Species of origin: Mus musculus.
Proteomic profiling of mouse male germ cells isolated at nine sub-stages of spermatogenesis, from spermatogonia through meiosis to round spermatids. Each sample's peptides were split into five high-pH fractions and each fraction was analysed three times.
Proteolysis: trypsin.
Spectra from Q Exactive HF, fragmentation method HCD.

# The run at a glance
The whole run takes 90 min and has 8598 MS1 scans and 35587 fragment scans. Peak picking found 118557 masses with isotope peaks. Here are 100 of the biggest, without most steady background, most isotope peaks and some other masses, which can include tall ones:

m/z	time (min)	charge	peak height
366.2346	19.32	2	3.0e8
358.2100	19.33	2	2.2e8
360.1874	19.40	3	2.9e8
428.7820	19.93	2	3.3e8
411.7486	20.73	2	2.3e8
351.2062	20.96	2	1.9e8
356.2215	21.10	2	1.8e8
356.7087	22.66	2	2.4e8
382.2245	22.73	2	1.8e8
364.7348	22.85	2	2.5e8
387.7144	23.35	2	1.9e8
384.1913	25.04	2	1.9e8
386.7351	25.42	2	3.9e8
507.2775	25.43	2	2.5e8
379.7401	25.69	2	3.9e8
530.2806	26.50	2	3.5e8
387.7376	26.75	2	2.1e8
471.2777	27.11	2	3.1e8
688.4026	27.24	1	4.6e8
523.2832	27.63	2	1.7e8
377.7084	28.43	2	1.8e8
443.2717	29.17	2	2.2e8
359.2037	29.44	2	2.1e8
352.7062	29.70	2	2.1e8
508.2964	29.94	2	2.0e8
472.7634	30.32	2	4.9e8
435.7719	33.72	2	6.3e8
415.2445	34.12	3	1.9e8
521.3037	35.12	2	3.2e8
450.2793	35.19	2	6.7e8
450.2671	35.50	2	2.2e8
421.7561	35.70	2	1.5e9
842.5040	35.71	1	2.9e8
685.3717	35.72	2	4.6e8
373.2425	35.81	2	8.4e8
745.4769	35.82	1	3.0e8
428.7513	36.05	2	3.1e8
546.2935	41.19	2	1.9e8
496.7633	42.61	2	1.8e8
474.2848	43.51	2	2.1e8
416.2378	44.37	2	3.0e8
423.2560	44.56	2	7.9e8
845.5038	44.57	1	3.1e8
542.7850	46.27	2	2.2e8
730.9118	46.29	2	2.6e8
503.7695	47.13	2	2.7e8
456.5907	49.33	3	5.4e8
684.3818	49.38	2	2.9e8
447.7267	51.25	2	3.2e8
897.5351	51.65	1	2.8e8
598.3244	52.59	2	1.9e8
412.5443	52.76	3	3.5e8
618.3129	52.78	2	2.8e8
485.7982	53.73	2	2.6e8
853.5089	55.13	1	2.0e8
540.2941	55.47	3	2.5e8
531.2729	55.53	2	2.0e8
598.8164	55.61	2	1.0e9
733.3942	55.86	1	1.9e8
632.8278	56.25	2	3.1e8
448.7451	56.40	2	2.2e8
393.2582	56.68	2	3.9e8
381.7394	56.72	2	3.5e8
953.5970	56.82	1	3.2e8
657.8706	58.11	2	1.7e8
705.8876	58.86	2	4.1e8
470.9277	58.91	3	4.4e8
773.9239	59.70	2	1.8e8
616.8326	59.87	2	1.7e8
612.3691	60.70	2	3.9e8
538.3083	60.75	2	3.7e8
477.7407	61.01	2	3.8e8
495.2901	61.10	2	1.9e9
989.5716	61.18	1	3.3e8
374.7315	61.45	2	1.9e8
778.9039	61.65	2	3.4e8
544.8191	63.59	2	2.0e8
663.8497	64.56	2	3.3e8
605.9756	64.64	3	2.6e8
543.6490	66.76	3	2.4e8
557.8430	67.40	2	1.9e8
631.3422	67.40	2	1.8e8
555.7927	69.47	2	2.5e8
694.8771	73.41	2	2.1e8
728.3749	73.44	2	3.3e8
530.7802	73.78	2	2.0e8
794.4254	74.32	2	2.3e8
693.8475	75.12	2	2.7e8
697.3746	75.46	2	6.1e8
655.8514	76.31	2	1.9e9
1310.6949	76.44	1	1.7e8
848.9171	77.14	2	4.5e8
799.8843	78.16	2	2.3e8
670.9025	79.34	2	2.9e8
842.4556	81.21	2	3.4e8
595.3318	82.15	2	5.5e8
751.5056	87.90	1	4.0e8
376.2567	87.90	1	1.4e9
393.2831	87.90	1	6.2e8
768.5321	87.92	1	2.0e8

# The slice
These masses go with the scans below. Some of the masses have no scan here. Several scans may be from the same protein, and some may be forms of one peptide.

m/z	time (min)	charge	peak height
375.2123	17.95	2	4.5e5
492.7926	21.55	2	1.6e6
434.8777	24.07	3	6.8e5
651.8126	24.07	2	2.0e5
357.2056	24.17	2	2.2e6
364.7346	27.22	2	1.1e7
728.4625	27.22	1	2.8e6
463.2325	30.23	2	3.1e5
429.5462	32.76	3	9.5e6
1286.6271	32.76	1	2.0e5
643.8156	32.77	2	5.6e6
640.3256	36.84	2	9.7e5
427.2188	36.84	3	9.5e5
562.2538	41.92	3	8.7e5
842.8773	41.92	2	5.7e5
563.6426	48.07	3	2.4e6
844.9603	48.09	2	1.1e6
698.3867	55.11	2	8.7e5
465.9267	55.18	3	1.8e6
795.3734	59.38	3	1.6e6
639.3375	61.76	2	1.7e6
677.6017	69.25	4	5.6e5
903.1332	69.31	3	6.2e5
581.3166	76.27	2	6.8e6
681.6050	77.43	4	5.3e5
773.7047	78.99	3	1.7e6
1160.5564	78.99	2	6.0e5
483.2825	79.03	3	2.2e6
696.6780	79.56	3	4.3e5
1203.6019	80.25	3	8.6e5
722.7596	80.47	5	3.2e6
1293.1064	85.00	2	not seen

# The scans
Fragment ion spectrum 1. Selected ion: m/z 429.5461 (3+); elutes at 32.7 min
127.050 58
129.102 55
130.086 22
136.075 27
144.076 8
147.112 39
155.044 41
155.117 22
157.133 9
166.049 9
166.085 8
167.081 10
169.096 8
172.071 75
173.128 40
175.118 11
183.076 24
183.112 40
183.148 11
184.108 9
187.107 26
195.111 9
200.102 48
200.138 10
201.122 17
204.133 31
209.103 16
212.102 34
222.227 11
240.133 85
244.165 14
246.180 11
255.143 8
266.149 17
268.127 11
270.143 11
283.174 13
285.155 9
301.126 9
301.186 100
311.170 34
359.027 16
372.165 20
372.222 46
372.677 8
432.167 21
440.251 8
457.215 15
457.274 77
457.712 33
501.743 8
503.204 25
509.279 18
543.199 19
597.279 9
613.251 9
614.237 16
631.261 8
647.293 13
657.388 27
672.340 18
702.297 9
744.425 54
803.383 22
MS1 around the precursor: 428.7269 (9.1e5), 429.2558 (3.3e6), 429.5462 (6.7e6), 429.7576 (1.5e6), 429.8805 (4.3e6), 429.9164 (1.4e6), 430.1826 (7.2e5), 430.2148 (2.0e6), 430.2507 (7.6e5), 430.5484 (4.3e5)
Peptide: GNIAQMYHAPGK (prob. 99%)
Annotated peaks:
127.050 58 unknown
129.102 55 y1-H2O
130.086 22 y1-NH3
136.075 27 immonium Y
144.076 8 a2
147.112 39 y1
155.044 41 b2-NH3
155.117 22 unknown
157.133 9 unknown
166.049 9 unknown
166.085 8 unknown
167.081 10 unknown
169.096 8 unknown
172.071 75 b2
173.128 40 unknown
175.118 11 unknown
183.076 24 unknown
183.112 40 unknown
183.148 11 unknown
184.108 9 unknown
187.107 26 y2-NH3
195.111 9 unknown
200.102 48 unknown
200.138 10 unknown
201.122 17 unknown
204.133 31 y2
209.103 16 unknown
212.102 34 unknown
222.227 11 unknown
240.133 85 unknown
244.165 14 unknown
246.180 11 unknown
255.143 8 y5(2+)
266.149 17 unknown
268.127 11 b3-NH3
270.143 11 unknown
283.174 13 y3-H2O
285.155 9 b3
301.126 9 unknown
301.186 100 y3
311.170 34 unknown
359.027 16 unknown
372.165 20 YHA internal
372.222 46 y4
372.677 8 unknown
432.167 21 MYH internal
440.251 8 unknown
457.215 15 unknown
457.274 77 unknown
457.712 33 y8-NH3(2+)
501.743 8 y9(2+)
503.204 25 MYHA internal
509.279 18 y5
543.199 19 unknown
597.279 9 b6-H2O
613.251 9 unknown
614.237 16 unknown
631.261 8 unknown
647.293 13 unknown
657.388 27 unknown
672.340 18 y6
702.297 9 unknown
744.425 54 unknown
803.383 22 y7

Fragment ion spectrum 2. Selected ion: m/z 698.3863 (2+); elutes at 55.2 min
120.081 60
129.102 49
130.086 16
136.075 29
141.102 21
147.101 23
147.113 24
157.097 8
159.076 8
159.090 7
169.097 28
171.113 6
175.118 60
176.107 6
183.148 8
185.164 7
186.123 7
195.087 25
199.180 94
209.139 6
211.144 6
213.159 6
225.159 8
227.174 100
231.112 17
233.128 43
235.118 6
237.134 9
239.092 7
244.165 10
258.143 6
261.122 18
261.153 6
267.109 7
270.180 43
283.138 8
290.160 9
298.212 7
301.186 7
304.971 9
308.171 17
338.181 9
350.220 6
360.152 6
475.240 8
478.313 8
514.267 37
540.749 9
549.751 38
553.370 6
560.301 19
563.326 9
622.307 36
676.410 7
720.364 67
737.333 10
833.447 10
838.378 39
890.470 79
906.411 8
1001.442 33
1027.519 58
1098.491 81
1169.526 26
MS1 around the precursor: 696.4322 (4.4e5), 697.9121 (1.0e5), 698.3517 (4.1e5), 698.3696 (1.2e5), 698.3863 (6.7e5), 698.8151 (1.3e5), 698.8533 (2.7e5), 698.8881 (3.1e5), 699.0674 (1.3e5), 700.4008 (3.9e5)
Peptide: VGLVHGLPYVADR (prob. 99%)
Annotated peaks:
120.081 60 unknown
129.102 49 a2
130.086 16 unknown
136.075 29 immonium Y
141.102 21 unknown
147.101 23 unknown
147.113 24 unknown
157.097 8 b2
159.076 8 unknown
159.090 7 unknown
169.097 28 unknown
171.113 6 unknown
175.118 60 y1
176.107 6 unknown
183.148 8 unknown
185.164 7 unknown
186.123 7 unknown
195.087 25 unknown
199.180 94 unknown
209.139 6 unknown
211.144 6 unknown
213.159 6 unknown
225.159 8 unknown
227.174 100 unknown
231.112 17 unknown
233.128 43 unknown
235.118 6 unknown
237.134 9 unknown
239.092 7 unknown
244.165 10 unknown
258.143 6 unknown
261.122 18 unknown
261.153 6 unknown
267.109 7 unknown
270.180 43 b3
283.138 8 unknown
290.160 9 unknown
298.212 7 unknown
301.186 7 unknown
304.971 9 unknown
308.171 17 HGL internal
338.181 9 unknown
350.220 6 unknown
360.152 6 unknown
475.240 8 unknown
478.313 8 unknown
514.267 37 y9(2+)
540.749 9 unknown
549.751 38 unknown
553.370 6 unknown
560.301 19 unknown
563.326 9 b6
622.307 36 unknown
676.410 7 b7
720.364 67 y6
737.333 10 unknown
833.447 10 y7
838.378 39 unknown
890.470 79 y8
906.411 8 unknown
1001.442 33 unknown
1027.519 58 y9
1098.491 81 unknown
1169.526 26 unknown

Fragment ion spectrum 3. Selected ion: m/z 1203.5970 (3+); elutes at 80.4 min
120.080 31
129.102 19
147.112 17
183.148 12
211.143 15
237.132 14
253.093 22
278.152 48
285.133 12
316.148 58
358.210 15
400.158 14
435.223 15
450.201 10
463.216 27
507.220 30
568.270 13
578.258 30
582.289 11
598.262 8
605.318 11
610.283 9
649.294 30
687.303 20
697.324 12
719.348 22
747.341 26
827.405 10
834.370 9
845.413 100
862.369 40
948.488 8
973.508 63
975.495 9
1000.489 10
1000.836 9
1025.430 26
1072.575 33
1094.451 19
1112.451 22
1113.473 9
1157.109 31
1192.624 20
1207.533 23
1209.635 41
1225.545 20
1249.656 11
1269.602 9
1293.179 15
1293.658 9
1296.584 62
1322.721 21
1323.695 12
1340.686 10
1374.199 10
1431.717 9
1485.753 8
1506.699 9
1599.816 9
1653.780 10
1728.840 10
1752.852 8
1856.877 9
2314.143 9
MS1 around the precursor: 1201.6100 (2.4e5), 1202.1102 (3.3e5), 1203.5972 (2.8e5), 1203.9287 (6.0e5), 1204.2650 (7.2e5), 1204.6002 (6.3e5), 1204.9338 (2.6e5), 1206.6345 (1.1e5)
Peptide: SDLFFHDYSIAPLFVQENYLHVKPVAAGGDMK (prob. 99%)
Annotated peaks:
120.080 31 immonium F
129.102 19 y1-H2O
147.112 17 y1
183.148 12 PL-CO internal
211.143 15 PL internal
237.132 14 HV internal
253.093 22 HD internal
278.152 48 y2
285.133 12 FH internal
316.148 58 b3
358.210 15 PLF internal
400.158 14 FHD internal
435.223 15 a4
450.201 10 y4
463.216 27 b4
507.220 30 y5
568.270 13 unknown
578.258 30 y6
582.289 11 a5
598.262 8 unknown
605.318 11 y12(2+)
610.283 9 b5
649.294 30 y7
687.303 20 unknown
697.324 12 b12(2+)
719.348 22 a6
747.341 26 b6
827.405 10 b14(2+)
834.370 9 a7
845.413 100 y9
862.369 40 b7
948.488 8 unknown
973.508 63 y10
975.495 9 unknown
1000.489 10 unknown
1000.836 9 unknown
1025.430 26 b8
1072.575 33 y11
1094.451 19 b9-H2O
1112.451 22 b9
1113.473 9 unknown
1157.109 31 y21(2+)
1192.624 20 y22(2+)
1207.533 23 b10-H2O
1209.635 41 y12
1225.545 20 b10
1249.656 11 unknown
1269.602 9 unknown
1293.179 15 unknown
1293.658 9 unknown
1296.584 62 b11
1322.721 21 y13
1323.695 12 unknown
1340.686 10 unknown
1374.199 10 y25(2+)
1431.717 9 y26(2+)
1485.753 8 unknown
1506.699 9 b13
1599.816 9 y15
1653.780 10 b14
1728.840 10 unknown
1752.852 8 b15
1856.877 9 unknown
2314.143 9 unknown

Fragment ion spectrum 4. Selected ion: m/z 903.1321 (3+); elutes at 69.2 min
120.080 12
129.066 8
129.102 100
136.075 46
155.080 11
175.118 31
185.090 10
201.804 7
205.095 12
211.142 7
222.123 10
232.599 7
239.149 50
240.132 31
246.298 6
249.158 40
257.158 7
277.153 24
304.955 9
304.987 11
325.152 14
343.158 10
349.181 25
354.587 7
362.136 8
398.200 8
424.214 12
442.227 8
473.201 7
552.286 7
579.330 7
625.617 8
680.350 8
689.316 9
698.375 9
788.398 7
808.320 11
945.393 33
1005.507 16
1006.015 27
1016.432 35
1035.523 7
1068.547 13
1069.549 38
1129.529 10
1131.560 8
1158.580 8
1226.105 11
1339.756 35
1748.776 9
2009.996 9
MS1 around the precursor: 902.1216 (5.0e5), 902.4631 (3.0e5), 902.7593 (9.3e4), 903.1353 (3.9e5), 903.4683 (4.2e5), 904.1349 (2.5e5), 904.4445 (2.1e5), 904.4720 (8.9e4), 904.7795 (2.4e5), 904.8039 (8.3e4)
Peptide: KQPSGTVPLSVTAALQLAHSQEDSSR (prob. 90%)
Annotated peaks:
120.080 12 b2-H2O(2+)
129.066 8 unknown
129.102 100 unknown
136.075 46 unknown
155.080 11 unknown
175.118 31 y1
185.090 10 unknown
201.804 7 unknown
205.095 12 unknown
211.142 7 unknown
222.123 10 unknown
232.599 7 unknown
239.149 50 b2-H2O
240.132 31 b2-NH3
246.298 6 unknown
249.158 40 unknown
257.158 7 b2
277.153 24 unknown
304.955 9 unknown
304.987 11 unknown
325.152 14 unknown
343.158 10 PSGT internal
349.181 25 y3
354.587 7 unknown
362.136 8 unknown
398.200 8 unknown
424.214 12 b4-NH3
442.227 8 PSGTV internal
473.201 7 y8(2+)
552.286 7 unknown
579.330 7 unknown
625.617 8 unknown
680.350 8 unknown
689.316 9 unknown
698.375 9 b7
788.398 7 unknown
808.320 11 unknown
945.393 33 y8
1005.507 16 y19(2+)
1006.015 27 y19(2+) iso1
1016.432 35 y9
1035.523 7 unknown
1068.547 13 unknown
1069.549 38 unknown
1129.529 10 y10
1131.560 8 unknown
1158.580 8 unknown
1226.105 11 y24(2+)
1339.756 35 unknown
1748.776 9 unknown
2009.996 9 y19

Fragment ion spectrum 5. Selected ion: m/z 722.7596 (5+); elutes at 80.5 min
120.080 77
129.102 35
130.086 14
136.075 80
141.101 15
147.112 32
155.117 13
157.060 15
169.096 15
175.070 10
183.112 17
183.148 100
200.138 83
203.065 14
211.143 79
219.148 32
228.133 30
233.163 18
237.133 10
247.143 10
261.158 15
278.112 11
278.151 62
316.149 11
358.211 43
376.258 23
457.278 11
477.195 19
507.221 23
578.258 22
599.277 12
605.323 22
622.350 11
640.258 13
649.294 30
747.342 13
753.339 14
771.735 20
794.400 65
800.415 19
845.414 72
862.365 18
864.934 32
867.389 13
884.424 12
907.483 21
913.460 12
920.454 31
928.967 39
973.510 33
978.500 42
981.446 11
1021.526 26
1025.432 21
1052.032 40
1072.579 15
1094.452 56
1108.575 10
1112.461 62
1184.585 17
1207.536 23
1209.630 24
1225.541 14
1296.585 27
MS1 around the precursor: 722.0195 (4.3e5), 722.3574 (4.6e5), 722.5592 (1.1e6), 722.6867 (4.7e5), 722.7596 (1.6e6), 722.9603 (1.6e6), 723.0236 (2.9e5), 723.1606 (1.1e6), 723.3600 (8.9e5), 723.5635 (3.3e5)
Peptide: SDLFFHDYSIAPLFVQENYLHVKPVAAGGDMK selected as M+1 (prob. 99%)
Annotated peaks:
120.080 77 immonium F
129.102 35 y1-H2O
130.086 14 y1-NH3
136.075 80 immonium Y
141.101 15 AP-CO internal
147.112 32 y1
155.117 13 unknown
157.060 15 unknown
169.096 15 AP internal
175.070 10 a2
183.112 17 unknown
183.148 100 PL-CO internal
200.138 83 VQ-CO internal
203.065 14 b2
211.143 79 PL internal
219.148 32 FV-CO internal
228.133 30 VQ internal
233.163 18 LF-CO internal
237.133 10 HV internal
247.143 10 FV internal
261.158 15 LF internal
278.112 11 NY internal
278.151 62 y2
316.149 11 b3
358.211 43 PLF internal
376.258 23 unknown
457.278 11 PLFV internal
477.195 19 unknown
507.221 23 y5
578.258 22 y6
599.277 12 unknown
605.323 22 y12(2+)
622.350 11 unknown
640.258 13 unknown
649.294 30 y7
747.342 13 b6
753.339 14 unknown
771.735 20 y21(3+)
794.400 65 unknown
800.415 19 y15(2+)
845.414 72 y9
862.365 18 b7
864.934 32 y16(2+)
867.389 13 unknown
884.424 12 unknown
907.483 21 unknown
913.460 12 unknown
920.454 31 y17-NH3(2+)
928.967 39 y17(2+)
973.510 33 y10
978.500 42 y18(2+)
981.446 11 unknown
1021.526 26 unknown
1025.432 21 b8
1052.032 40 y19(2+)
1072.579 15 y11
1094.452 56 b9-H2O
1108.575 10 y20(2+)
1112.461 62 b9
1184.585 17 unknown
1207.536 23 b10-H2O
1209.630 24 y12
1225.541 14 b10
1296.585 27 b11

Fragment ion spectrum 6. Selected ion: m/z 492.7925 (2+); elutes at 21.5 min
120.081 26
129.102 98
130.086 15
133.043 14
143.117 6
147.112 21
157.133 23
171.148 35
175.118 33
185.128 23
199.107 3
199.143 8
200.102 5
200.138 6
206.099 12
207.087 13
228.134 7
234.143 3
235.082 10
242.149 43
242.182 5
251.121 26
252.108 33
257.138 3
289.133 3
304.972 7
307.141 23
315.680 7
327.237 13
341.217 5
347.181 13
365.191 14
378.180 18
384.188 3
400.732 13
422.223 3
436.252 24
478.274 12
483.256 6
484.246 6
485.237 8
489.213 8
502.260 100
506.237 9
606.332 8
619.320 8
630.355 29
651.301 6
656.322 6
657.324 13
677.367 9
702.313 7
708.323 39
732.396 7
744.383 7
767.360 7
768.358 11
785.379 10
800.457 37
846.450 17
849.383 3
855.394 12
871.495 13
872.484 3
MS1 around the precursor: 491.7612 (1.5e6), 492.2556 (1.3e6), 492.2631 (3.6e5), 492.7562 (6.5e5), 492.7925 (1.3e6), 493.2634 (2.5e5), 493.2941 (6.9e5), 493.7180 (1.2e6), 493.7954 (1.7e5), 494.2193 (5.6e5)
Peptide: LAGLKPTER (prob. 99%)
Annotated peaks:
120.081 26 unknown
129.102 98 unknown
130.086 15 unknown
133.043 14 unknown
143.117 6 unknown
147.112 21 unknown
157.133 23 a2
171.148 35 unknown
175.118 33 y1
185.128 23 b2
199.107 3 unknown
199.143 8 unknown
200.102 5 unknown
200.138 6 unknown
206.099 12 unknown
207.087 13 unknown
228.134 7 unknown
234.143 3 unknown
235.082 10 unknown
242.149 43 b3
242.182 5 unknown
251.121 26 unknown
252.108 33 unknown
257.138 3 unknown
289.133 3 unknown
304.972 7 unknown
307.141 23 unknown
315.680 7 y5(2+)
327.237 13 unknown
341.217 5 b7(2+)
347.181 13 unknown
365.191 14 unknown
378.180 18 unknown
384.188 3 unknown
400.732 13 y7(2+)
422.223 3 unknown
436.252 24 y8(2+)
478.274 12 unknown
483.256 6 unknown
484.246 6 y4-H2O
485.237 8 y4-NH3
489.213 8 unknown
502.260 100 y4
506.237 9 unknown
606.332 8 unknown
619.320 8 unknown
630.355 29 y5
651.301 6 unknown
656.322 6 unknown
657.324 13 unknown
677.367 9 unknown
702.313 7 unknown
708.323 39 unknown
732.396 7 unknown
744.383 7 unknown
767.360 7 unknown
768.358 11 unknown
785.379 10 unknown
800.457 37 y7
846.450 17 unknown
849.383 3 unknown
855.394 12 unknown
871.495 13 y8
872.484 3 unknown
Looks chimeric with: HNLLQAC(cam)K [z=2] - y1 147.112, b2 252.108, y2 307.141, b3 365.191, y3 378.180, b4 478.274, y4 506.237, b5 606.332, y5 619.320, b6 677.367, y7 846.450

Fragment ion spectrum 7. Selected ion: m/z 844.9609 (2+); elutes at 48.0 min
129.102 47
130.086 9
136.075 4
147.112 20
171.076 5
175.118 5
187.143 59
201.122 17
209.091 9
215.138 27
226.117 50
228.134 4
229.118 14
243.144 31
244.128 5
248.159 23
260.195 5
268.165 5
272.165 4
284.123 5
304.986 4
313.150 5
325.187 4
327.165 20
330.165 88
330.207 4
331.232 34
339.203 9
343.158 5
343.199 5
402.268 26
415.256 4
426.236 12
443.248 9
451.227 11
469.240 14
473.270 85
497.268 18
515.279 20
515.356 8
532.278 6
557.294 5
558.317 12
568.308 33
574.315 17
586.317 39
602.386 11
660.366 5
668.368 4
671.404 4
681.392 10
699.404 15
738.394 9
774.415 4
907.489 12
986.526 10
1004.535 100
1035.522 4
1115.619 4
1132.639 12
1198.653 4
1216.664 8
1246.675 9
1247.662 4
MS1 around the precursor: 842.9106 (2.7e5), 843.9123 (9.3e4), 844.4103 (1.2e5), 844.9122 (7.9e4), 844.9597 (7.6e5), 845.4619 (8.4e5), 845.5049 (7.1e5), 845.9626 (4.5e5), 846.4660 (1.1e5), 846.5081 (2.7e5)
Peptide: TLDLNKPGLYTPQTK (prob. 99%)
Annotated peaks:
129.102 47 y1-H2O
130.086 9 y1-NH3
136.075 4 immonium Y
147.112 20 y1
171.076 5 unknown
175.118 5 unknown
187.143 59 a2
201.122 17 LD-CO internal
209.091 9 unknown
215.138 27 b2
226.117 50 PQ internal
228.134 4 LN internal
229.118 14 LD internal
243.144 31 NK internal
244.128 5 unknown
248.159 23 y2
260.195 5 unknown
268.165 5 PGL internal
272.165 4 unknown
284.123 5 unknown
304.986 4 unknown
313.150 5 unknown
325.187 4 unknown
327.165 20 TPQ internal
330.165 88 b3
330.207 4 unknown
331.232 34 unknown
339.203 9 unknown
343.158 5 DLN internal
343.199 5 unknown
402.268 26 unknown
415.256 4 a4
426.236 12 unknown
443.248 9 b4
451.227 11 unknown
469.240 14 unknown
473.270 85 y4
497.268 18 unknown
515.279 20 unknown
515.356 8 unknown
532.278 6 PGLYT internal
557.294 5 b5
558.317 12 b10(2+)
568.308 33 unknown
574.315 17 y5
586.317 39 unknown
602.386 11 unknown
660.366 5 unknown
668.368 4 b6-NH3
671.404 4 unknown
681.392 10 unknown
699.404 15 unknown
738.394 9 unknown
774.415 4 unknown
907.489 12 y8
986.526 10 y9-H2O
1004.535 100 y9
1035.522 4 unknown
1115.619 4 b10
1132.639 12 y10
1198.653 4 b11-H2O
1216.664 8 b11
1246.675 9 y11
1247.662 4 unknown

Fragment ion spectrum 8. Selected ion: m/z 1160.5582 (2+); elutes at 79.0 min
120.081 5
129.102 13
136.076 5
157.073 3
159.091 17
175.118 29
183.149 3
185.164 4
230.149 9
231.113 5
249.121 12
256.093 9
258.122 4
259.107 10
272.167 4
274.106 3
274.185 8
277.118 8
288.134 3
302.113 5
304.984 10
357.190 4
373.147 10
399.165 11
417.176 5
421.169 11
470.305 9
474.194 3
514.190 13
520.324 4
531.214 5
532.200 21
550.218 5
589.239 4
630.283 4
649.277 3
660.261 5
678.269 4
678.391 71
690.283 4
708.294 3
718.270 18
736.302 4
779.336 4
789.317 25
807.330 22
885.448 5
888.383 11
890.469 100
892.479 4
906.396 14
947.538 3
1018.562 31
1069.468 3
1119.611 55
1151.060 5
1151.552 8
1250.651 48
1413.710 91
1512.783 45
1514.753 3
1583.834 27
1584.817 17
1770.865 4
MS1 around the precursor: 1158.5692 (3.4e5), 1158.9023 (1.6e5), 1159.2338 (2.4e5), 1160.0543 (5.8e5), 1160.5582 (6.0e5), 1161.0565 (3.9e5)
Peptide: EFGTDWAVYMTKPDGTFVVR selected as M+1 (prob. 99%)
Annotated peaks:
120.081 5 immonium F
129.102 13 unknown
136.076 5 immonium Y
157.073 3 unknown
159.091 17 immonium W
175.118 29 y1
183.149 3 unknown
185.164 4 unknown
230.149 9 TK internal
231.113 5 unknown
249.121 12 a2
256.093 9 unknown
258.122 4 WA internal
259.107 10 b2-H2O
272.167 4 unknown
274.106 3 unknown
274.185 8 y2
277.118 8 b2
288.134 3 unknown
302.113 5 DW internal
304.984 10 unknown
357.190 4 WAV internal
373.147 10 DWA internal
399.165 11 unknown
417.176 5 b4-H2O
421.169 11 FGTD internal
470.305 9 unknown
474.194 3 TDWA internal
514.190 13 unknown
520.324 4 y4
531.214 5 unknown
532.200 21 b5-H2O
550.218 5 b5
589.239 4 unknown
630.283 4 unknown
649.277 3 unknown
660.261 5 unknown
678.269 4 unknown
678.391 71 y6
690.283 4 unknown
708.294 3 a6
718.270 18 b6-H2O
736.302 4 b6
779.336 4 a7
789.317 25 b7-H2O
807.330 22 b7
885.448 5 y15(2+)
888.383 11 b8-H2O
890.469 100 y8
892.479 4 unknown
906.396 14 b8
947.538 3 unknown
1018.562 31 y9
1069.468 3 b9
1119.611 55 y10
1151.060 5 precursor-H2O(2+)
1151.552 8 precursor-NH3(2+)
1250.651 48 y11
1413.710 91 y12
1512.783 45 y13
1514.753 3 unknown
1583.834 27 y14
1584.817 17 unknown
1770.865 4 unknown

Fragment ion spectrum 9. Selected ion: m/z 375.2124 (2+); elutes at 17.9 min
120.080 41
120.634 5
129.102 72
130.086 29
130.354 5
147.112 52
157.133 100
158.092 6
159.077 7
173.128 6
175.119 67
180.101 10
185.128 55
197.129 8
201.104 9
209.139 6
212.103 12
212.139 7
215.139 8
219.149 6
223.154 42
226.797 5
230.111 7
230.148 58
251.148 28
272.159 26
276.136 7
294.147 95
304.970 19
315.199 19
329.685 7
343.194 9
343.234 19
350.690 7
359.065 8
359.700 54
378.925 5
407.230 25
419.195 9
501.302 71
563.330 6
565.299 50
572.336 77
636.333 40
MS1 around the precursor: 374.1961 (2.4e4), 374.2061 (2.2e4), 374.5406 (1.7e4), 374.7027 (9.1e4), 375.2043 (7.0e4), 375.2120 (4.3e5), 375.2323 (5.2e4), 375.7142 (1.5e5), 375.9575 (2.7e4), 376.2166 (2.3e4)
Peptide: IASAIM(ox)K (prob. 99%)
Annotated peaks:
120.080 41 unknown
120.634 5 unknown
129.102 72 y1-H2O
130.086 29 y1-NH3
130.354 5 unknown
147.112 52 y1
157.133 100 a2
158.092 6 unknown
159.077 7 AS internal
173.128 6 unknown
175.119 67 unknown
180.101 10 unknown
185.128 55 b2
197.129 8 unknown
201.104 9 unknown
209.139 6 unknown
212.103 12 ASA-H2O internal
212.139 7 unknown
215.139 8 unknown
219.149 6 unknown
223.154 42 unknown
226.797 5 unknown
230.111 7 ASA internal
230.148 58 y2-CH4SO
251.148 28 unknown
272.159 26 b3
276.136 7 y2-H2O
294.147 95 y2
304.970 19 unknown
315.199 19 a4
329.685 7 unknown
343.194 9 b4
343.234 19 y3-CH4SO
350.690 7 unknown
359.065 8 unknown
359.700 54 unknown
378.925 5 unknown
407.230 25 y3
419.195 9 SAIM(ox) internal
501.302 71 y5-CH4SO
563.330 6 unknown
565.299 50 y5
572.336 77 y6-CH4SO
636.333 40 y6

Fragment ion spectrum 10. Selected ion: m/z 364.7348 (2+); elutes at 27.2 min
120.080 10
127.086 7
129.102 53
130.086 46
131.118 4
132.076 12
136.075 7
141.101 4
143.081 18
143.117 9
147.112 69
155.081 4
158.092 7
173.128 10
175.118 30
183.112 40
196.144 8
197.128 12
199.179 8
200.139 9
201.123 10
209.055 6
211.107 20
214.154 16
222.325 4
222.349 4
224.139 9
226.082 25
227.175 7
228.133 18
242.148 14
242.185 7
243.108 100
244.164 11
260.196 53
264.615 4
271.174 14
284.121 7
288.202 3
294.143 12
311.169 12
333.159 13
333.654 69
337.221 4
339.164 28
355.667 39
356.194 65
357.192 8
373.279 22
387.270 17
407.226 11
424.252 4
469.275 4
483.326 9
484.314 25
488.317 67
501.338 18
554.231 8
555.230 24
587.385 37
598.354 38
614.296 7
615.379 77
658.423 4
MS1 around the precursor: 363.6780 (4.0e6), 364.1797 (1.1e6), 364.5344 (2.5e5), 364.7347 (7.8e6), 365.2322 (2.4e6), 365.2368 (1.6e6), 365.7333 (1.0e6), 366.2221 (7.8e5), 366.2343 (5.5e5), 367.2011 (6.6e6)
Peptide: GGIQILK (prob. 90%)
Annotated peaks:
120.080 10 unknown
127.086 7 unknown
129.102 53 y1-H2O
130.086 46 y1-NH3
131.118 4 unknown
132.076 12 unknown
136.075 7 unknown
141.101 4 unknown
143.081 18 unknown
143.117 9 unknown
147.112 69 y1
155.081 4 unknown
158.092 7 unknown
173.128 10 unknown
175.118 30 unknown
183.112 40 unknown
196.144 8 unknown
197.128 12 unknown
199.179 8 unknown
200.139 9 a3
201.123 10 unknown
209.055 6 unknown
211.107 20 unknown
214.154 16 unknown
222.325 4 unknown
222.349 4 unknown
224.139 9 unknown
226.082 25 unknown
227.175 7 unknown
228.133 18 b3
242.148 14 unknown
242.185 7 y2-H2O
243.108 100 unknown
244.164 11 unknown
260.196 53 y2
264.615 4 unknown
271.174 14 unknown
284.121 7 unknown
288.202 3 unknown
294.143 12 unknown
311.169 12 unknown
333.159 13 unknown
333.654 69 unknown
337.221 4 unknown
339.164 28 b4-NH3
355.667 39 unknown
356.194 65 b4
357.192 8 unknown
373.279 22 y3
387.270 17 unknown
407.226 11 unknown
424.252 4 unknown
469.275 4 b5
483.326 9 y4-H2O
484.314 25 y4-NH3
488.317 67 unknown
501.338 18 y4
554.231 8 unknown
555.230 24 unknown
587.385 37 unknown
598.354 38 unknown
614.296 7 unknown
615.379 77 unknown
658.423 4 unknown

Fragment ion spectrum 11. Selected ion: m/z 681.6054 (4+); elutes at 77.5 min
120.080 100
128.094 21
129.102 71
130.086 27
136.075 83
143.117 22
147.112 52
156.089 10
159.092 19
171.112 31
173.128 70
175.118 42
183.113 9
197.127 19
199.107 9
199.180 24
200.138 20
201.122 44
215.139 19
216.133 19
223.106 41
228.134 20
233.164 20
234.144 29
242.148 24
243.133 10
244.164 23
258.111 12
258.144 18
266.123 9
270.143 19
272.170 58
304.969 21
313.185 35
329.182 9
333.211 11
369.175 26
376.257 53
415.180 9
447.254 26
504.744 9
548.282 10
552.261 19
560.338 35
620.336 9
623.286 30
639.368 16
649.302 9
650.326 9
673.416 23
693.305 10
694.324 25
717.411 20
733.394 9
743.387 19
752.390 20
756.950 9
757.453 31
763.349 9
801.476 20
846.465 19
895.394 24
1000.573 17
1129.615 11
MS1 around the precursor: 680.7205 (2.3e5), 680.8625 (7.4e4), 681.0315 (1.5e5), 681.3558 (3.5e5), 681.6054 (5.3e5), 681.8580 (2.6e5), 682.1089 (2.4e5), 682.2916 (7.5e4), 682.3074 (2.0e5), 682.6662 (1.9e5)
Peptide: AGHQSAAASNLSGLSLQEAQQILNVSK selected as M+1 (prob. 99%)
Annotated peaks:
120.080 100 unknown
128.094 21 unknown
129.102 71 y1-H2O
130.086 27 y1-NH3
136.075 83 unknown
143.117 22 unknown
147.112 52 y1
156.089 10 unknown
159.092 19 unknown
171.112 31 unknown
173.128 70 unknown
175.118 42 unknown
183.113 9 unknown
197.127 19 unknown
199.107 9 unknown
199.180 24 unknown
200.138 20 unknown
201.122 44 unknown
215.139 19 unknown
216.133 19 y2-H2O
223.106 41 unknown
228.134 20 unknown
233.164 20 unknown
234.144 29 y2
242.148 24 unknown
243.133 10 unknown
244.164 23 unknown
258.111 12 unknown
258.144 18 LSG internal
266.123 9 b3
270.143 19 unknown
272.170 58 unknown
304.969 21 unknown
313.185 35 unknown
329.182 9 SLQ internal
333.211 11 y3
369.175 26 unknown
376.257 53 unknown
415.180 9 unknown
447.254 26 y4
504.744 9 b11(2+)
548.282 10 unknown
552.261 19 unknown
560.338 35 y5
620.336 9 y11-H2O(2+)
623.286 30 b7
639.368 16 unknown
649.302 9 unknown
650.326 9 unknown
673.416 23 y6
693.305 10 unknown
694.324 25 b8
717.411 20 unknown
733.394 9 unknown
743.387 19 unknown
752.390 20 unknown
756.950 9 unknown
757.453 31 unknown
763.349 9 b9-H2O
801.476 20 y7
846.465 19 unknown
895.394 24 b10
1000.573 17 y9
1129.615 11 y10

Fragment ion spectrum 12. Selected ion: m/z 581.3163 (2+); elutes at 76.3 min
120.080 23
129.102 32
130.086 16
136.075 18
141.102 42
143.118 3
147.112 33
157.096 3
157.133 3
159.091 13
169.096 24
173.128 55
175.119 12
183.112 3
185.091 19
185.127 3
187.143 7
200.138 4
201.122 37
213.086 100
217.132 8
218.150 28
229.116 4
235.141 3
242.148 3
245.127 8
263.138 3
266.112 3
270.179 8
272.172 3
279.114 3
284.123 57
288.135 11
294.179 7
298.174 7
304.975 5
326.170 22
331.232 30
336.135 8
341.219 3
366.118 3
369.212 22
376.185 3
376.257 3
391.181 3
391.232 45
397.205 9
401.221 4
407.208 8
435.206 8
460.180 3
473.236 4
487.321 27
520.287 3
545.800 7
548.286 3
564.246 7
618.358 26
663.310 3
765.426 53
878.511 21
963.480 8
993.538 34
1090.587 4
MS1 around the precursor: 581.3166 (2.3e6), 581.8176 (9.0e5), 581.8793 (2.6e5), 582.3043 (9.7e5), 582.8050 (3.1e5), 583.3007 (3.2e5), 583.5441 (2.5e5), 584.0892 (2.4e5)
Peptide: APDIFMGVLAK (prob. 99%)
Annotated peaks:
120.080 23 immonium F
129.102 32 y1-H2O
130.086 16 y1-NH3
136.075 18 unknown
141.102 42 a2
143.118 3 unknown
147.112 33 y1
157.096 3 GV internal
157.133 3 LA-CO internal
159.091 13 unknown
169.096 24 b2
173.128 55 unknown
175.119 12 unknown
183.112 3 unknown
185.091 19 PD-CO internal
185.127 3 LA internal
187.143 7 unknown
200.138 4 y2-H2O
201.122 37 y2-NH3
213.086 100 PD internal
217.132 8 unknown
218.150 28 y2
229.116 4 DI internal
235.141 3 unknown
242.148 3 unknown
245.127 8 unknown
263.138 3 unknown
266.112 3 b3-H2O
270.179 8 GVL internal
272.172 3 unknown
279.114 3 FM internal
284.123 57 b3
288.135 11 MGV internal
294.179 7 unknown
298.174 7 unknown
304.975 5 unknown
326.170 22 PDI internal
331.232 30 y3
336.135 8 FMG internal
341.219 3 GVLA internal
366.118 3 unknown
369.212 22 a4
376.185 3 DIF internal
376.257 3 unknown
391.181 3 unknown
391.232 45 unknown
397.205 9 b4
401.221 4 MGVL internal
407.208 8 unknown
435.206 8 FMGV internal
460.180 3 unknown
473.236 4 PDIF internal
487.321 27 y5
520.287 3 unknown
545.800 7 y10(2+)
548.286 3 unknown
564.246 7 unknown
618.358 26 y6
663.310 3 unknown
765.426 53 y7
878.511 21 y8
963.480 8 unknown
993.538 34 y9
1090.587 4 y10

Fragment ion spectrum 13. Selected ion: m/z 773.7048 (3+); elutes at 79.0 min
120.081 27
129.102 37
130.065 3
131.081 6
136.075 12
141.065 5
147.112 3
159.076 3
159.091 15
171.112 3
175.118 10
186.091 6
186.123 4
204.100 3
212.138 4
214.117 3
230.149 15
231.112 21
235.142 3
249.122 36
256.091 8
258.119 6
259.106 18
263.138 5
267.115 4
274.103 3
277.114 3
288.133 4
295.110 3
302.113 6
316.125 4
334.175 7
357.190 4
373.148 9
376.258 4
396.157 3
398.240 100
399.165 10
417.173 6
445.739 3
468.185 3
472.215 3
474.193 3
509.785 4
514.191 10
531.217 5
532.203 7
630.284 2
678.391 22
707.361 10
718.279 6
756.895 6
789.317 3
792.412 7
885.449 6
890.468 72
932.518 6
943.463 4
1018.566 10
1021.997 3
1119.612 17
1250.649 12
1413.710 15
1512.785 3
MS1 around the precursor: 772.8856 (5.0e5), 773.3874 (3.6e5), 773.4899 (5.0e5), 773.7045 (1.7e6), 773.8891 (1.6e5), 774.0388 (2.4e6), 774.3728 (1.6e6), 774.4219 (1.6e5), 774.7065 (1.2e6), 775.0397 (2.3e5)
Peptide: EFGTDWAVYMTKPDGTFVVR (prob. 99%)
Annotated peaks:
120.081 27 immonium F
129.102 37 unknown
130.065 3 unknown
131.081 6 GT-CO internal
136.075 12 immonium Y
141.065 5 GT-H2O internal
147.112 3 unknown
159.076 3 GT internal
159.091 15 immonium W
171.112 3 AV internal
175.118 10 y1
186.091 6 unknown
186.123 4 unknown
204.100 3 unknown
212.138 4 TK-H2O internal
214.117 3 unknown
230.149 15 TK internal
231.112 21 unknown
235.142 3 VY-CO internal
249.122 36 a2
256.091 8 GTD-H2O internal
258.119 6 unknown
259.106 18 b2-H2O
263.138 5 VY internal
267.115 4 YM-CO internal
274.103 3 GTD internal
277.114 3 b2
288.133 4 unknown
295.110 3 YM internal
302.113 6 DW internal
316.125 4 b3-H2O
334.175 7 AVY internal
357.190 4 WAV internal
373.148 9 DWA internal
376.258 4 unknown
396.157 3 YMT internal
398.240 100 unknown
399.165 10 unknown
417.173 6 b4-H2O
445.739 3 y8(2+)
468.185 3 unknown
472.215 3 DWAV internal
474.193 3 TDWA internal
509.785 4 y9(2+)
514.191 10 unknown
531.217 5 unknown
532.203 7 b5-H2O
630.284 2 unknown
678.391 22 y6
707.361 10 y12(2+)
718.279 6 b6-H2O
756.895 6 y13(2+)
789.317 3 b7-H2O
792.412 7 y14(2+)
885.449 6 y15(2+)
890.468 72 y8
932.518 6 unknown
943.463 4 unknown
1018.566 10 y9
1021.997 3 y18(2+)
1119.612 17 y10
1250.649 12 y11
1413.710 15 y12
1512.785 3 y13

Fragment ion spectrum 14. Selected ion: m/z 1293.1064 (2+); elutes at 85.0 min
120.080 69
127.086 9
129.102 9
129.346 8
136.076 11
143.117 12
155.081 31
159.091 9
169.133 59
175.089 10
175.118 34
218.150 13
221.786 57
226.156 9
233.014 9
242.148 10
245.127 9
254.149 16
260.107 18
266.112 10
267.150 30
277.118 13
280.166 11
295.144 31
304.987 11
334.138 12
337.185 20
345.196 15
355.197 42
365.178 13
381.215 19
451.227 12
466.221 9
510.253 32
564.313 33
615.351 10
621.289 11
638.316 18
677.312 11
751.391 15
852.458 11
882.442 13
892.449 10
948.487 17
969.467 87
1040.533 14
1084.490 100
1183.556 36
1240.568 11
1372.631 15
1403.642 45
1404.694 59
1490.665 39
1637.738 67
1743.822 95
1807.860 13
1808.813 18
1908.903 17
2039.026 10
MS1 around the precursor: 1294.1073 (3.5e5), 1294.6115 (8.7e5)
Peptide: FFEGPVTGIFSGYVN(deam)SMLQEYAK (prob. 99%)
Annotated peaks:
120.080 69 immonium F
127.086 9 GP-CO internal
129.102 9 y1-H2O
129.346 8 unknown
136.076 11 immonium Y
143.117 12 unknown
155.081 31 GP internal
159.091 9 unknown
169.133 59 unknown
175.089 10 unknown
175.118 34 unknown
218.150 13 y2
221.786 57 unknown
226.156 9 unknown
233.014 9 unknown
242.148 10 LQ internal
245.127 9 unknown
254.149 16 GPV internal
260.107 18 unknown
266.112 10 unknown
267.150 30 a2
277.118 13 FE internal
280.166 11 unknown
295.144 31 b2
304.987 11 unknown
334.138 12 FEG internal
337.185 20 unknown
345.196 15 unknown
355.197 42 GPVT internal
365.178 13 unknown
381.215 19 y3
451.227 12 unknown
466.221 9 unknown
510.253 32 y4
564.313 33 unknown
615.351 10 PVTGIF internal
621.289 11 y5-NH3
638.316 18 y5
677.312 11 unknown
751.391 15 y6
852.458 11 unknown
882.442 13 y7
892.449 10 unknown
948.487 17 b9
969.467 87 y8
1040.533 14 unknown
1084.490 100 y9
1183.556 36 y10
1240.568 11 unknown
1372.631 15 unknown
1403.642 45 y12
1404.694 59 unknown
1490.665 39 y13
1637.738 67 y14
1743.822 95 unknown
1807.860 13 y16
1808.813 18 unknown
1908.903 17 y17
2039.026 10 unknown

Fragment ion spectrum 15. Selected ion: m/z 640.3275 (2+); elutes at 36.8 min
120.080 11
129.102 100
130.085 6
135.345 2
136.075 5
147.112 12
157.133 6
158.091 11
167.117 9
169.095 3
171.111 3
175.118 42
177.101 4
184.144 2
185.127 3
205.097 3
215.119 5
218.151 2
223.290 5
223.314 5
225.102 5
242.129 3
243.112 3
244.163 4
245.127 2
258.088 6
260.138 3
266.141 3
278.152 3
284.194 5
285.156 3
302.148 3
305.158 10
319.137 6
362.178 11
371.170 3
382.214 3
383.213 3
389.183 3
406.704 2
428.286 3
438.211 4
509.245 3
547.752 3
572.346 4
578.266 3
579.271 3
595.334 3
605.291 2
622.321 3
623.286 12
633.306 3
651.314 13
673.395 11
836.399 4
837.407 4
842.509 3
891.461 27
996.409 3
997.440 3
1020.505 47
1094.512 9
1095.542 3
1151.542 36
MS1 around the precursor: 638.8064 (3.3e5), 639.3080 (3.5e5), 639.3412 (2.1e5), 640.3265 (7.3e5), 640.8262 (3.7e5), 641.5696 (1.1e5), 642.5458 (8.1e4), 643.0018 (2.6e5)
Peptide: KMESMTNAVLR (prob. 99%)
Annotated peaks:
120.080 11 unknown
129.102 100 unknown
130.085 6 unknown
135.345 2 unknown
136.075 5 unknown
147.112 12 unknown
157.133 6 unknown
158.091 11 y1-NH3
167.117 9 unknown
169.095 3 unknown
171.111 3 unknown
175.118 42 y1
177.101 4 unknown
184.144 2 unknown
185.127 3 unknown
205.097 3 unknown
215.119 5 unknown
218.151 2 unknown
223.290 5 unknown
223.314 5 unknown
225.102 5 unknown
242.129 3 b2-H2O
243.112 3 b2-NH3
244.163 4 unknown
245.127 2 unknown
258.088 6 unknown
260.138 3 b2
266.141 3 unknown
278.152 3 unknown
284.194 5 AVL internal
285.156 3 unknown
302.148 3 unknown
305.158 10 unknown
319.137 6 unknown
362.178 11 unknown
371.170 3 b3-H2O
382.214 3 unknown
383.213 3 unknown
389.183 3 b3
406.704 2 unknown
428.286 3 unknown
438.211 4 unknown
509.245 3 unknown
547.752 3 unknown
572.346 4 y5
578.266 3 unknown
579.271 3 unknown
595.334 3 unknown
605.291 2 unknown
622.321 3 unknown
623.286 12 unknown
633.306 3 unknown
651.314 13 unknown
673.395 11 y6
836.399 4 unknown
837.407 4 unknown
842.509 3 unknown
891.461 27 y8
996.409 3 unknown
997.440 3 unknown
1020.505 47 y9
1094.512 9 unknown
1095.542 3 unknown
1151.542 36 y10

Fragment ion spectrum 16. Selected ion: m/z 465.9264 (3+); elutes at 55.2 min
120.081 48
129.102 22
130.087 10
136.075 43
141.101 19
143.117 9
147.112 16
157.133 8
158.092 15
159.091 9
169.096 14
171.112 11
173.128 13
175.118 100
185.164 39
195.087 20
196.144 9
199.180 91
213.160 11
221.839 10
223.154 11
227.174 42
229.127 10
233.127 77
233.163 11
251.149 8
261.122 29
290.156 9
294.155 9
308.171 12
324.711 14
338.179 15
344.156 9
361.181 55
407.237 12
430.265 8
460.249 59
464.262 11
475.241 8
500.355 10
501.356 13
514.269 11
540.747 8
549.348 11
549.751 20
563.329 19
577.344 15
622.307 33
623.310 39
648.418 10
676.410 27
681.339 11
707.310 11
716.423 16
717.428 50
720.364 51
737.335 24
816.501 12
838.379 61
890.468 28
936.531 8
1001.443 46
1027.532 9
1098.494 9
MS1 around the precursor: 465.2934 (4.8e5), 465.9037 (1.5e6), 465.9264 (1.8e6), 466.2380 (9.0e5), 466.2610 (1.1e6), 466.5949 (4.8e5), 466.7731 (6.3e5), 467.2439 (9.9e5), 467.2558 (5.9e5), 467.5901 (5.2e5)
The same neutral mass as scan 2, at another charge and at about the same time. Shared peaks include scan 2's b6, b7, y1, y6, y8, y9 and y9(2+).
Peptide: VGLVHGLPYVADR (prob. 99%)
Annotated peaks:
120.081 48 unknown
129.102 22 a2
130.087 10 unknown
136.075 43 immonium Y
141.101 19 unknown
143.117 9 unknown
147.112 16 unknown
157.133 8 unknown
158.092 15 y1-NH3
159.091 9 unknown
169.096 14 unknown
171.112 11 unknown
173.128 13 unknown
175.118 100 y1
185.164 39 unknown
195.087 20 unknown
196.144 9 unknown
199.180 91 unknown
213.160 11 unknown
221.839 10 unknown
223.154 11 unknown
227.174 42 unknown
229.127 10 unknown
233.127 77 unknown
233.163 11 unknown
251.149 8 unknown
261.122 29 unknown
290.156 9 unknown
294.155 9 VHG internal
308.171 12 HGL internal
324.711 14 unknown
338.179 15 unknown
344.156 9 y3-NH3
361.181 55 y3
407.237 12 GLVH internal
430.265 8 unknown
460.249 59 y4
464.262 11 unknown
475.241 8 unknown
500.355 10 unknown
501.356 13 unknown
514.269 11 y9(2+)
540.747 8 unknown
549.348 11 unknown
549.751 20 unknown
563.329 19 b6
577.344 15 unknown
622.307 33 unknown
623.310 39 y5
648.418 10 a7
676.410 27 b7
681.339 11 unknown
707.310 11 unknown
716.423 16 unknown
717.428 50 unknown
720.364 51 y6
737.335 24 unknown
816.501 12 unknown
838.379 61 unknown
890.468 28 y8
936.531 8 b9
1001.443 46 unknown
1027.532 9 y9
1098.494 9 unknown
Looks chimeric with: ILAPYTDFHYR [z=3] - b2 227.174, y2 338.179, y3 475.241, y4 622.307, y5 737.335, y6 838.379, y7 1001.443, y8 1098.494

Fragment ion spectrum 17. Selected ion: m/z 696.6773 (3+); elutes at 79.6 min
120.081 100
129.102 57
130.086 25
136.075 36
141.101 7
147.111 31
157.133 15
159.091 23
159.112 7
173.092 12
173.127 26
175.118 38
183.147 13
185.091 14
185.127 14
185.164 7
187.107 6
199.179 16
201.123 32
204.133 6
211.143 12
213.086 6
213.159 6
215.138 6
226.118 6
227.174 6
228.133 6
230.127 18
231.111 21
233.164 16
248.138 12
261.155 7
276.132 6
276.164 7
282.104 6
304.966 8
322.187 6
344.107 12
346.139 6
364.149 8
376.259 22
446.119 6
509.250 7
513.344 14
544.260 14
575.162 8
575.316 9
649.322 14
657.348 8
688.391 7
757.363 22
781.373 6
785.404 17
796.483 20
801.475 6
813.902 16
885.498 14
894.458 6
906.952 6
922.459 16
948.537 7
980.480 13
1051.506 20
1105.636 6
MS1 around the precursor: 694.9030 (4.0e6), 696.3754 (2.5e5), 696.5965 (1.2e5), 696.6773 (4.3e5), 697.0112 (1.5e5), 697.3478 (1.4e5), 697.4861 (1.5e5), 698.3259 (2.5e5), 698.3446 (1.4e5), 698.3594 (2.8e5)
Peptide: QFSVISEFVEHQIMHTR (prob. 99%)
Annotated peaks:
120.081 100 immonium F
129.102 57 unknown
130.086 25 unknown
136.075 36 unknown
141.101 7 unknown
147.111 31 unknown
157.133 15 unknown
159.091 23 unknown
159.112 7 unknown
173.092 12 unknown
173.127 26 unknown
175.118 38 y1
183.147 13 unknown
185.091 14 unknown
185.127 14 unknown
185.164 7 unknown
187.107 6 unknown
199.179 16 unknown
201.123 32 unknown
204.133 6 unknown
211.143 12 unknown
213.086 6 unknown
213.159 6 unknown
215.138 6 unknown
226.118 6 unknown
227.174 6 unknown
228.133 6 unknown
230.127 18 unknown
231.111 21 unknown
233.164 16 unknown
248.138 12 a2
261.155 7 unknown
276.132 6 b2
276.164 7 y2
282.104 6 unknown
304.966 8 unknown
322.187 6 unknown
344.107 12 unknown
346.139 6 b3-NH3
364.149 8 SEF internal
376.259 22 unknown
446.119 6 unknown
509.250 7 unknown
513.344 14 unknown
544.260 14 y4
575.162 8 unknown
575.316 9 b5
649.322 14 y10(2+)
657.348 8 y5
688.391 7 unknown
757.363 22 y12(2+)
781.373 6 unknown
785.404 17 y6
796.483 20 unknown
801.475 6 unknown
813.902 16 y13(2+)
885.498 14 unknown
894.458 6 unknown
906.952 6 unknown
922.459 16 y7
948.537 7 unknown
980.480 13 y16(2+)
1051.506 20 y8
1105.636 6 unknown

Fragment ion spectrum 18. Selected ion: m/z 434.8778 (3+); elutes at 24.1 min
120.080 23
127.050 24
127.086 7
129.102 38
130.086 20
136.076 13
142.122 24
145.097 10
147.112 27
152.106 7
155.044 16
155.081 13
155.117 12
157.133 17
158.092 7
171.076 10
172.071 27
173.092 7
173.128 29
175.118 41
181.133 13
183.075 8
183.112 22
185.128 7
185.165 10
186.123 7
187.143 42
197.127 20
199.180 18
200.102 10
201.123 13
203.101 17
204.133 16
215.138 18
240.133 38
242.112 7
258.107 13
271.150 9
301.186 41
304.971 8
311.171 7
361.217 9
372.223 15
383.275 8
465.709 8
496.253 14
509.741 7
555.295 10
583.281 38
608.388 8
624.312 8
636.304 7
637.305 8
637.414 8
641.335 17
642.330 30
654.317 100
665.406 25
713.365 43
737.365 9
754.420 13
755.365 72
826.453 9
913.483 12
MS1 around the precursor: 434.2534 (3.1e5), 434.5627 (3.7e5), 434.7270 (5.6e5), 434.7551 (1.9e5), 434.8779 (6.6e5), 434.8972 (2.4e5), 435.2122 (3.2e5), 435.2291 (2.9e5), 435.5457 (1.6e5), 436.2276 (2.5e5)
Compared with scan 1, the neutral mass is about 16.00 Da heavier. The peaks in common include scan 1's b2, y1, y2, y3 and y4. Moved by the same mass, divided by the ion's charge: that scan's y9(2+) to 509.741.
Peptide: GNIAQM(ox)YHAPGK (prob. 99%)
Annotated peaks:
120.080 23 unknown
127.050 24 unknown
127.086 7 unknown
129.102 38 y1-H2O
130.086 20 y1-NH3
136.076 13 immonium Y
142.122 24 unknown
145.097 10 unknown
147.112 27 y1
152.106 7 unknown
155.044 16 b2-NH3
155.081 13 unknown
155.117 12 unknown
157.133 17 unknown
158.092 7 unknown
171.076 10 unknown
172.071 27 b2
173.092 7 unknown
173.128 29 unknown
175.118 41 unknown
181.133 13 unknown
183.075 8 unknown
183.112 22 unknown
185.128 7 unknown
185.165 10 unknown
186.123 7 y2-H2O
187.143 42 unknown
197.127 20 unknown
199.180 18 unknown
200.102 10 unknown
201.123 13 unknown
203.101 17 unknown
204.133 16 y2
215.138 18 unknown
240.133 38 unknown
242.112 7 unknown
258.107 13 unknown
271.150 9 unknown
301.186 41 y3
304.971 8 unknown
311.171 7 unknown
361.217 9 unknown
372.223 15 y4
383.275 8 unknown
465.709 8 y8-NH3(2+)
496.253 14 unknown
509.741 7 y9(2+)
555.295 10 unknown
583.281 38 unknown
608.388 8 unknown
624.312 8 unknown
636.304 7 unknown
637.305 8 unknown
637.414 8 unknown
641.335 17 unknown
642.330 30 unknown
654.317 100 unknown
665.406 25 unknown
713.365 43 unknown
737.365 9 unknown
754.420 13 unknown
755.365 72 unknown
826.453 9 unknown
913.483 12 unknown

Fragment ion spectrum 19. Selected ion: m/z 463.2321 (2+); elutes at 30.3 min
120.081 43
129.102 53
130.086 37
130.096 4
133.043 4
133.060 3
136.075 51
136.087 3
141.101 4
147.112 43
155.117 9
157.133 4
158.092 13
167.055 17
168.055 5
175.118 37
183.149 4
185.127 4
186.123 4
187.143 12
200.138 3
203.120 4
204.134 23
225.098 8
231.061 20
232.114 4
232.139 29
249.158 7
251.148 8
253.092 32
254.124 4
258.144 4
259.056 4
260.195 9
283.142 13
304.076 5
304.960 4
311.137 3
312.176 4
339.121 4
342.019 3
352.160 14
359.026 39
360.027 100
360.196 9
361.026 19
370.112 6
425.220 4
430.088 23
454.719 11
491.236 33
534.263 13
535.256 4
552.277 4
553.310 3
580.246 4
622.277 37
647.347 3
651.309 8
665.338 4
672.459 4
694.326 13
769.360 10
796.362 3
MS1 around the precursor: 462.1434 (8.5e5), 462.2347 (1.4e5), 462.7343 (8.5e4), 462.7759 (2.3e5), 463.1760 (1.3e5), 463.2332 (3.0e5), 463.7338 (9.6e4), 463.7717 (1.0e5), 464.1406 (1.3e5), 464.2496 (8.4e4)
Peptide: RNFFEGR (prob. 95%)
Annotated peaks:
120.081 43 immonium F
129.102 53 unknown
130.086 37 unknown
130.096 4 unknown
133.043 4 unknown
133.060 3 unknown
136.075 51 unknown
136.087 3 unknown
141.101 4 unknown
147.112 43 unknown
155.117 9 unknown
157.133 4 unknown
158.092 13 y1-NH3
167.055 17 unknown
168.055 5 unknown
175.118 37 y1
183.149 4 unknown
185.127 4 unknown
186.123 4 unknown
187.143 12 unknown
200.138 3 unknown
203.120 4 unknown
204.134 23 unknown
225.098 8 unknown
231.061 20 unknown
232.114 4 unknown
232.139 29 y2
249.158 7 unknown
251.148 8 unknown
253.092 32 unknown
254.124 4 b2-NH3
258.144 4 unknown
259.056 4 unknown
260.195 9 unknown
283.142 13 b4(2+)
304.076 5 unknown
304.960 4 unknown
311.137 3 unknown
312.176 4 unknown
339.121 4 unknown
342.019 3 unknown
352.160 14 unknown
359.026 39 unknown
360.027 100 unknown
360.196 9 unknown
361.026 19 unknown
370.112 6 unknown
425.220 4 unknown
430.088 23 unknown
454.719 11 precursor-NH3(2+)
491.236 33 unknown
534.263 13 unknown
535.256 4 unknown
552.277 4 unknown
553.310 3 unknown
580.246 4 unknown
622.277 37 unknown
647.347 3 unknown
651.309 8 unknown
665.338 4 unknown
672.459 4 unknown
694.326 13 b5
769.360 10 y6
796.362 3 unknown

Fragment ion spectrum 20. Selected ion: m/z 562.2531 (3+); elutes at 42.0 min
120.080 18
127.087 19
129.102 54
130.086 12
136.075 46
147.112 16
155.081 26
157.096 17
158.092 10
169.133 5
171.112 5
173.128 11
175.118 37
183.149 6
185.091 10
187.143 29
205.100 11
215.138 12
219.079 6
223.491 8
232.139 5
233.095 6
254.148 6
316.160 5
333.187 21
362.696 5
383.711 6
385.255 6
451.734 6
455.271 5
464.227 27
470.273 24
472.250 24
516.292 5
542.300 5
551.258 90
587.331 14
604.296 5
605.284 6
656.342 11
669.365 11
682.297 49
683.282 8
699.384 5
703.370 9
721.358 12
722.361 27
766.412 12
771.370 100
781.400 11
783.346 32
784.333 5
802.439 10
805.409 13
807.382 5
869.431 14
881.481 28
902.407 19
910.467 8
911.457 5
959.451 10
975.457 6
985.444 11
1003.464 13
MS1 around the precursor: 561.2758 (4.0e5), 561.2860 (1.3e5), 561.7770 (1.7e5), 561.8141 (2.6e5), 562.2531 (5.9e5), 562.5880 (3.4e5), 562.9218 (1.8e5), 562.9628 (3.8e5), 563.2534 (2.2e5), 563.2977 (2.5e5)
Peptide: RAGLGSGGDMTMSMTGR (prob. 99%)
Annotated peaks:
120.080 18 unknown
127.087 19 unknown
129.102 54 unknown
130.086 12 unknown
136.075 46 unknown
147.112 16 unknown
155.081 26 unknown
157.096 17 unknown
158.092 10 y1-NH3
169.133 5 unknown
171.112 5 GL internal
173.128 11 unknown
175.118 37 y1
183.149 6 unknown
185.091 10 unknown
187.143 29 unknown
205.100 11 MT-CO internal
215.138 12 unknown
219.079 6 MS internal
223.491 8 unknown
232.139 5 y2
233.095 6 MT internal
254.148 6 unknown
316.160 5 y3-NH3
333.187 21 y3
362.696 5 unknown
383.711 6 unknown
385.255 6 unknown
451.734 6 unknown
455.271 5 b5
464.227 27 y4
470.273 24 unknown
472.250 24 unknown
516.292 5 unknown
542.300 5 b6
551.258 90 y5
587.331 14 unknown
604.296 5 unknown
605.284 6 unknown
656.342 11 b8
669.365 11 unknown
682.297 49 y6
683.282 8 unknown
699.384 5 unknown
703.370 9 unknown
721.358 12 unknown
722.361 27 unknown
766.412 12 unknown
771.370 100 b9
781.400 11 unknown
783.346 32 y7
784.333 5 unknown
802.439 10 unknown
805.409 13 unknown
807.382 5 unknown
869.431 14 unknown
881.481 28 unknown
902.407 19 b10
910.467 8 unknown
911.457 5 unknown
959.451 10 unknown
975.457 6 a11
985.444 11 b11-H2O
1003.464 13 b11

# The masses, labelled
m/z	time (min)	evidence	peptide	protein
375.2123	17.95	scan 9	IASAIM(ox)K	Fh
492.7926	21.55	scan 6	LAGLKPTER	Vps18
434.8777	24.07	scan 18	GNIAQM(ox)YHAPGK	Pwp2
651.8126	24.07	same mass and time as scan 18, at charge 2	GNIAQM(ox)YHAPGK	Pwp2
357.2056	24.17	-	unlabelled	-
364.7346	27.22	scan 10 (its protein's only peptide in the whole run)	GGIQILK	Ppp4r2 (rests on one peptide)
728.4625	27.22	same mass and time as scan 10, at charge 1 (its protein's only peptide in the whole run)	GGIQILK	Ppp4r2 (rests on one peptide)
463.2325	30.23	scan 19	RNFFEGR	Peg3
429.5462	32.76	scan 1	GNIAQMYHAPGK	Pwp2
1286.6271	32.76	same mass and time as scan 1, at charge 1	GNIAQMYHAPGK	Pwp2
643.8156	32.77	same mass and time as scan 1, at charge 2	GNIAQMYHAPGK	Pwp2
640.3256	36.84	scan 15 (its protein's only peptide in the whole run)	KMESMTNAVLR	Fto (rests on one peptide)
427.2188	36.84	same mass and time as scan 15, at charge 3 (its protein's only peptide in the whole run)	KMESMTNAVLR	Fto (rests on one peptide)
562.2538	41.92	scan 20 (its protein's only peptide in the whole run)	RAGLGSGGDMTMSMTGR	Ccdc9 (rests on one peptide)
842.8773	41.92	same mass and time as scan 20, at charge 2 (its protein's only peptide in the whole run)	RAGLGSGGDMTMSMTGR	Ccdc9 (rests on one peptide)
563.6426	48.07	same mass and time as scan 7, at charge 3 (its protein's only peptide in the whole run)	TLDLNKPGLYTPQTK	Ndc80 (rests on one peptide)
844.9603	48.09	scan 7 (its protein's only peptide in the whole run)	TLDLNKPGLYTPQTK	Ndc80 (rests on one peptide)
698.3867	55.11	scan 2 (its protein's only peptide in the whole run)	VGLVHGLPYVADR	Ugcg (rests on one peptide)
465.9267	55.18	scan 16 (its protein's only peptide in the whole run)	VGLVHGLPYVADR	Ugcg (rests on one peptide)
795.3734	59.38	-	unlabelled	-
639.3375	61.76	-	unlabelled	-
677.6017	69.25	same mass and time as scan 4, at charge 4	KQPSGTVPLSVTAALQLAHSQEDSSR	Phc2
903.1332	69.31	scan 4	KQPSGTVPLSVTAALQLAHSQEDSSR	Phc2
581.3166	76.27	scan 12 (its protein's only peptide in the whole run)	APDIFMGVLAK	Saal1 (rests on one peptide)
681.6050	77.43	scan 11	AGHQSAAASNLSGLSLQEAQQILNVSK selected as M+1	Pam16
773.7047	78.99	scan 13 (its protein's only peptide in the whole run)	EFGTDWAVYMTKPDGTFVVR	Cda (rests on one peptide)
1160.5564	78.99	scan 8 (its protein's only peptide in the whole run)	EFGTDWAVYMTKPDGTFVVR selected as M+1	Cda (rests on one peptide)
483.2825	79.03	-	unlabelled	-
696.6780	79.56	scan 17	QFSVISEFVEHQIMHTR	Peg3
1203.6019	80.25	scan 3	SDLFFHDYSIAPLFVQENYLHVKPVAAGGDMK	Rfc1
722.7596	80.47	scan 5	SDLFFHDYSIAPLFVQENYLHVKPVAAGGDMK selected as M+1	Rfc1
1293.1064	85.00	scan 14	FFEGPVTGIFSGYVN(deam)SMLQEYAK	Cse1l

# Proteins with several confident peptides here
- Scans 17 and 19: 2 peptides of Paternally-expressed gene 3 protein (Peg3, Q3URU2). These scans cover residues 333-349 and 602-608 of its 1571 residues.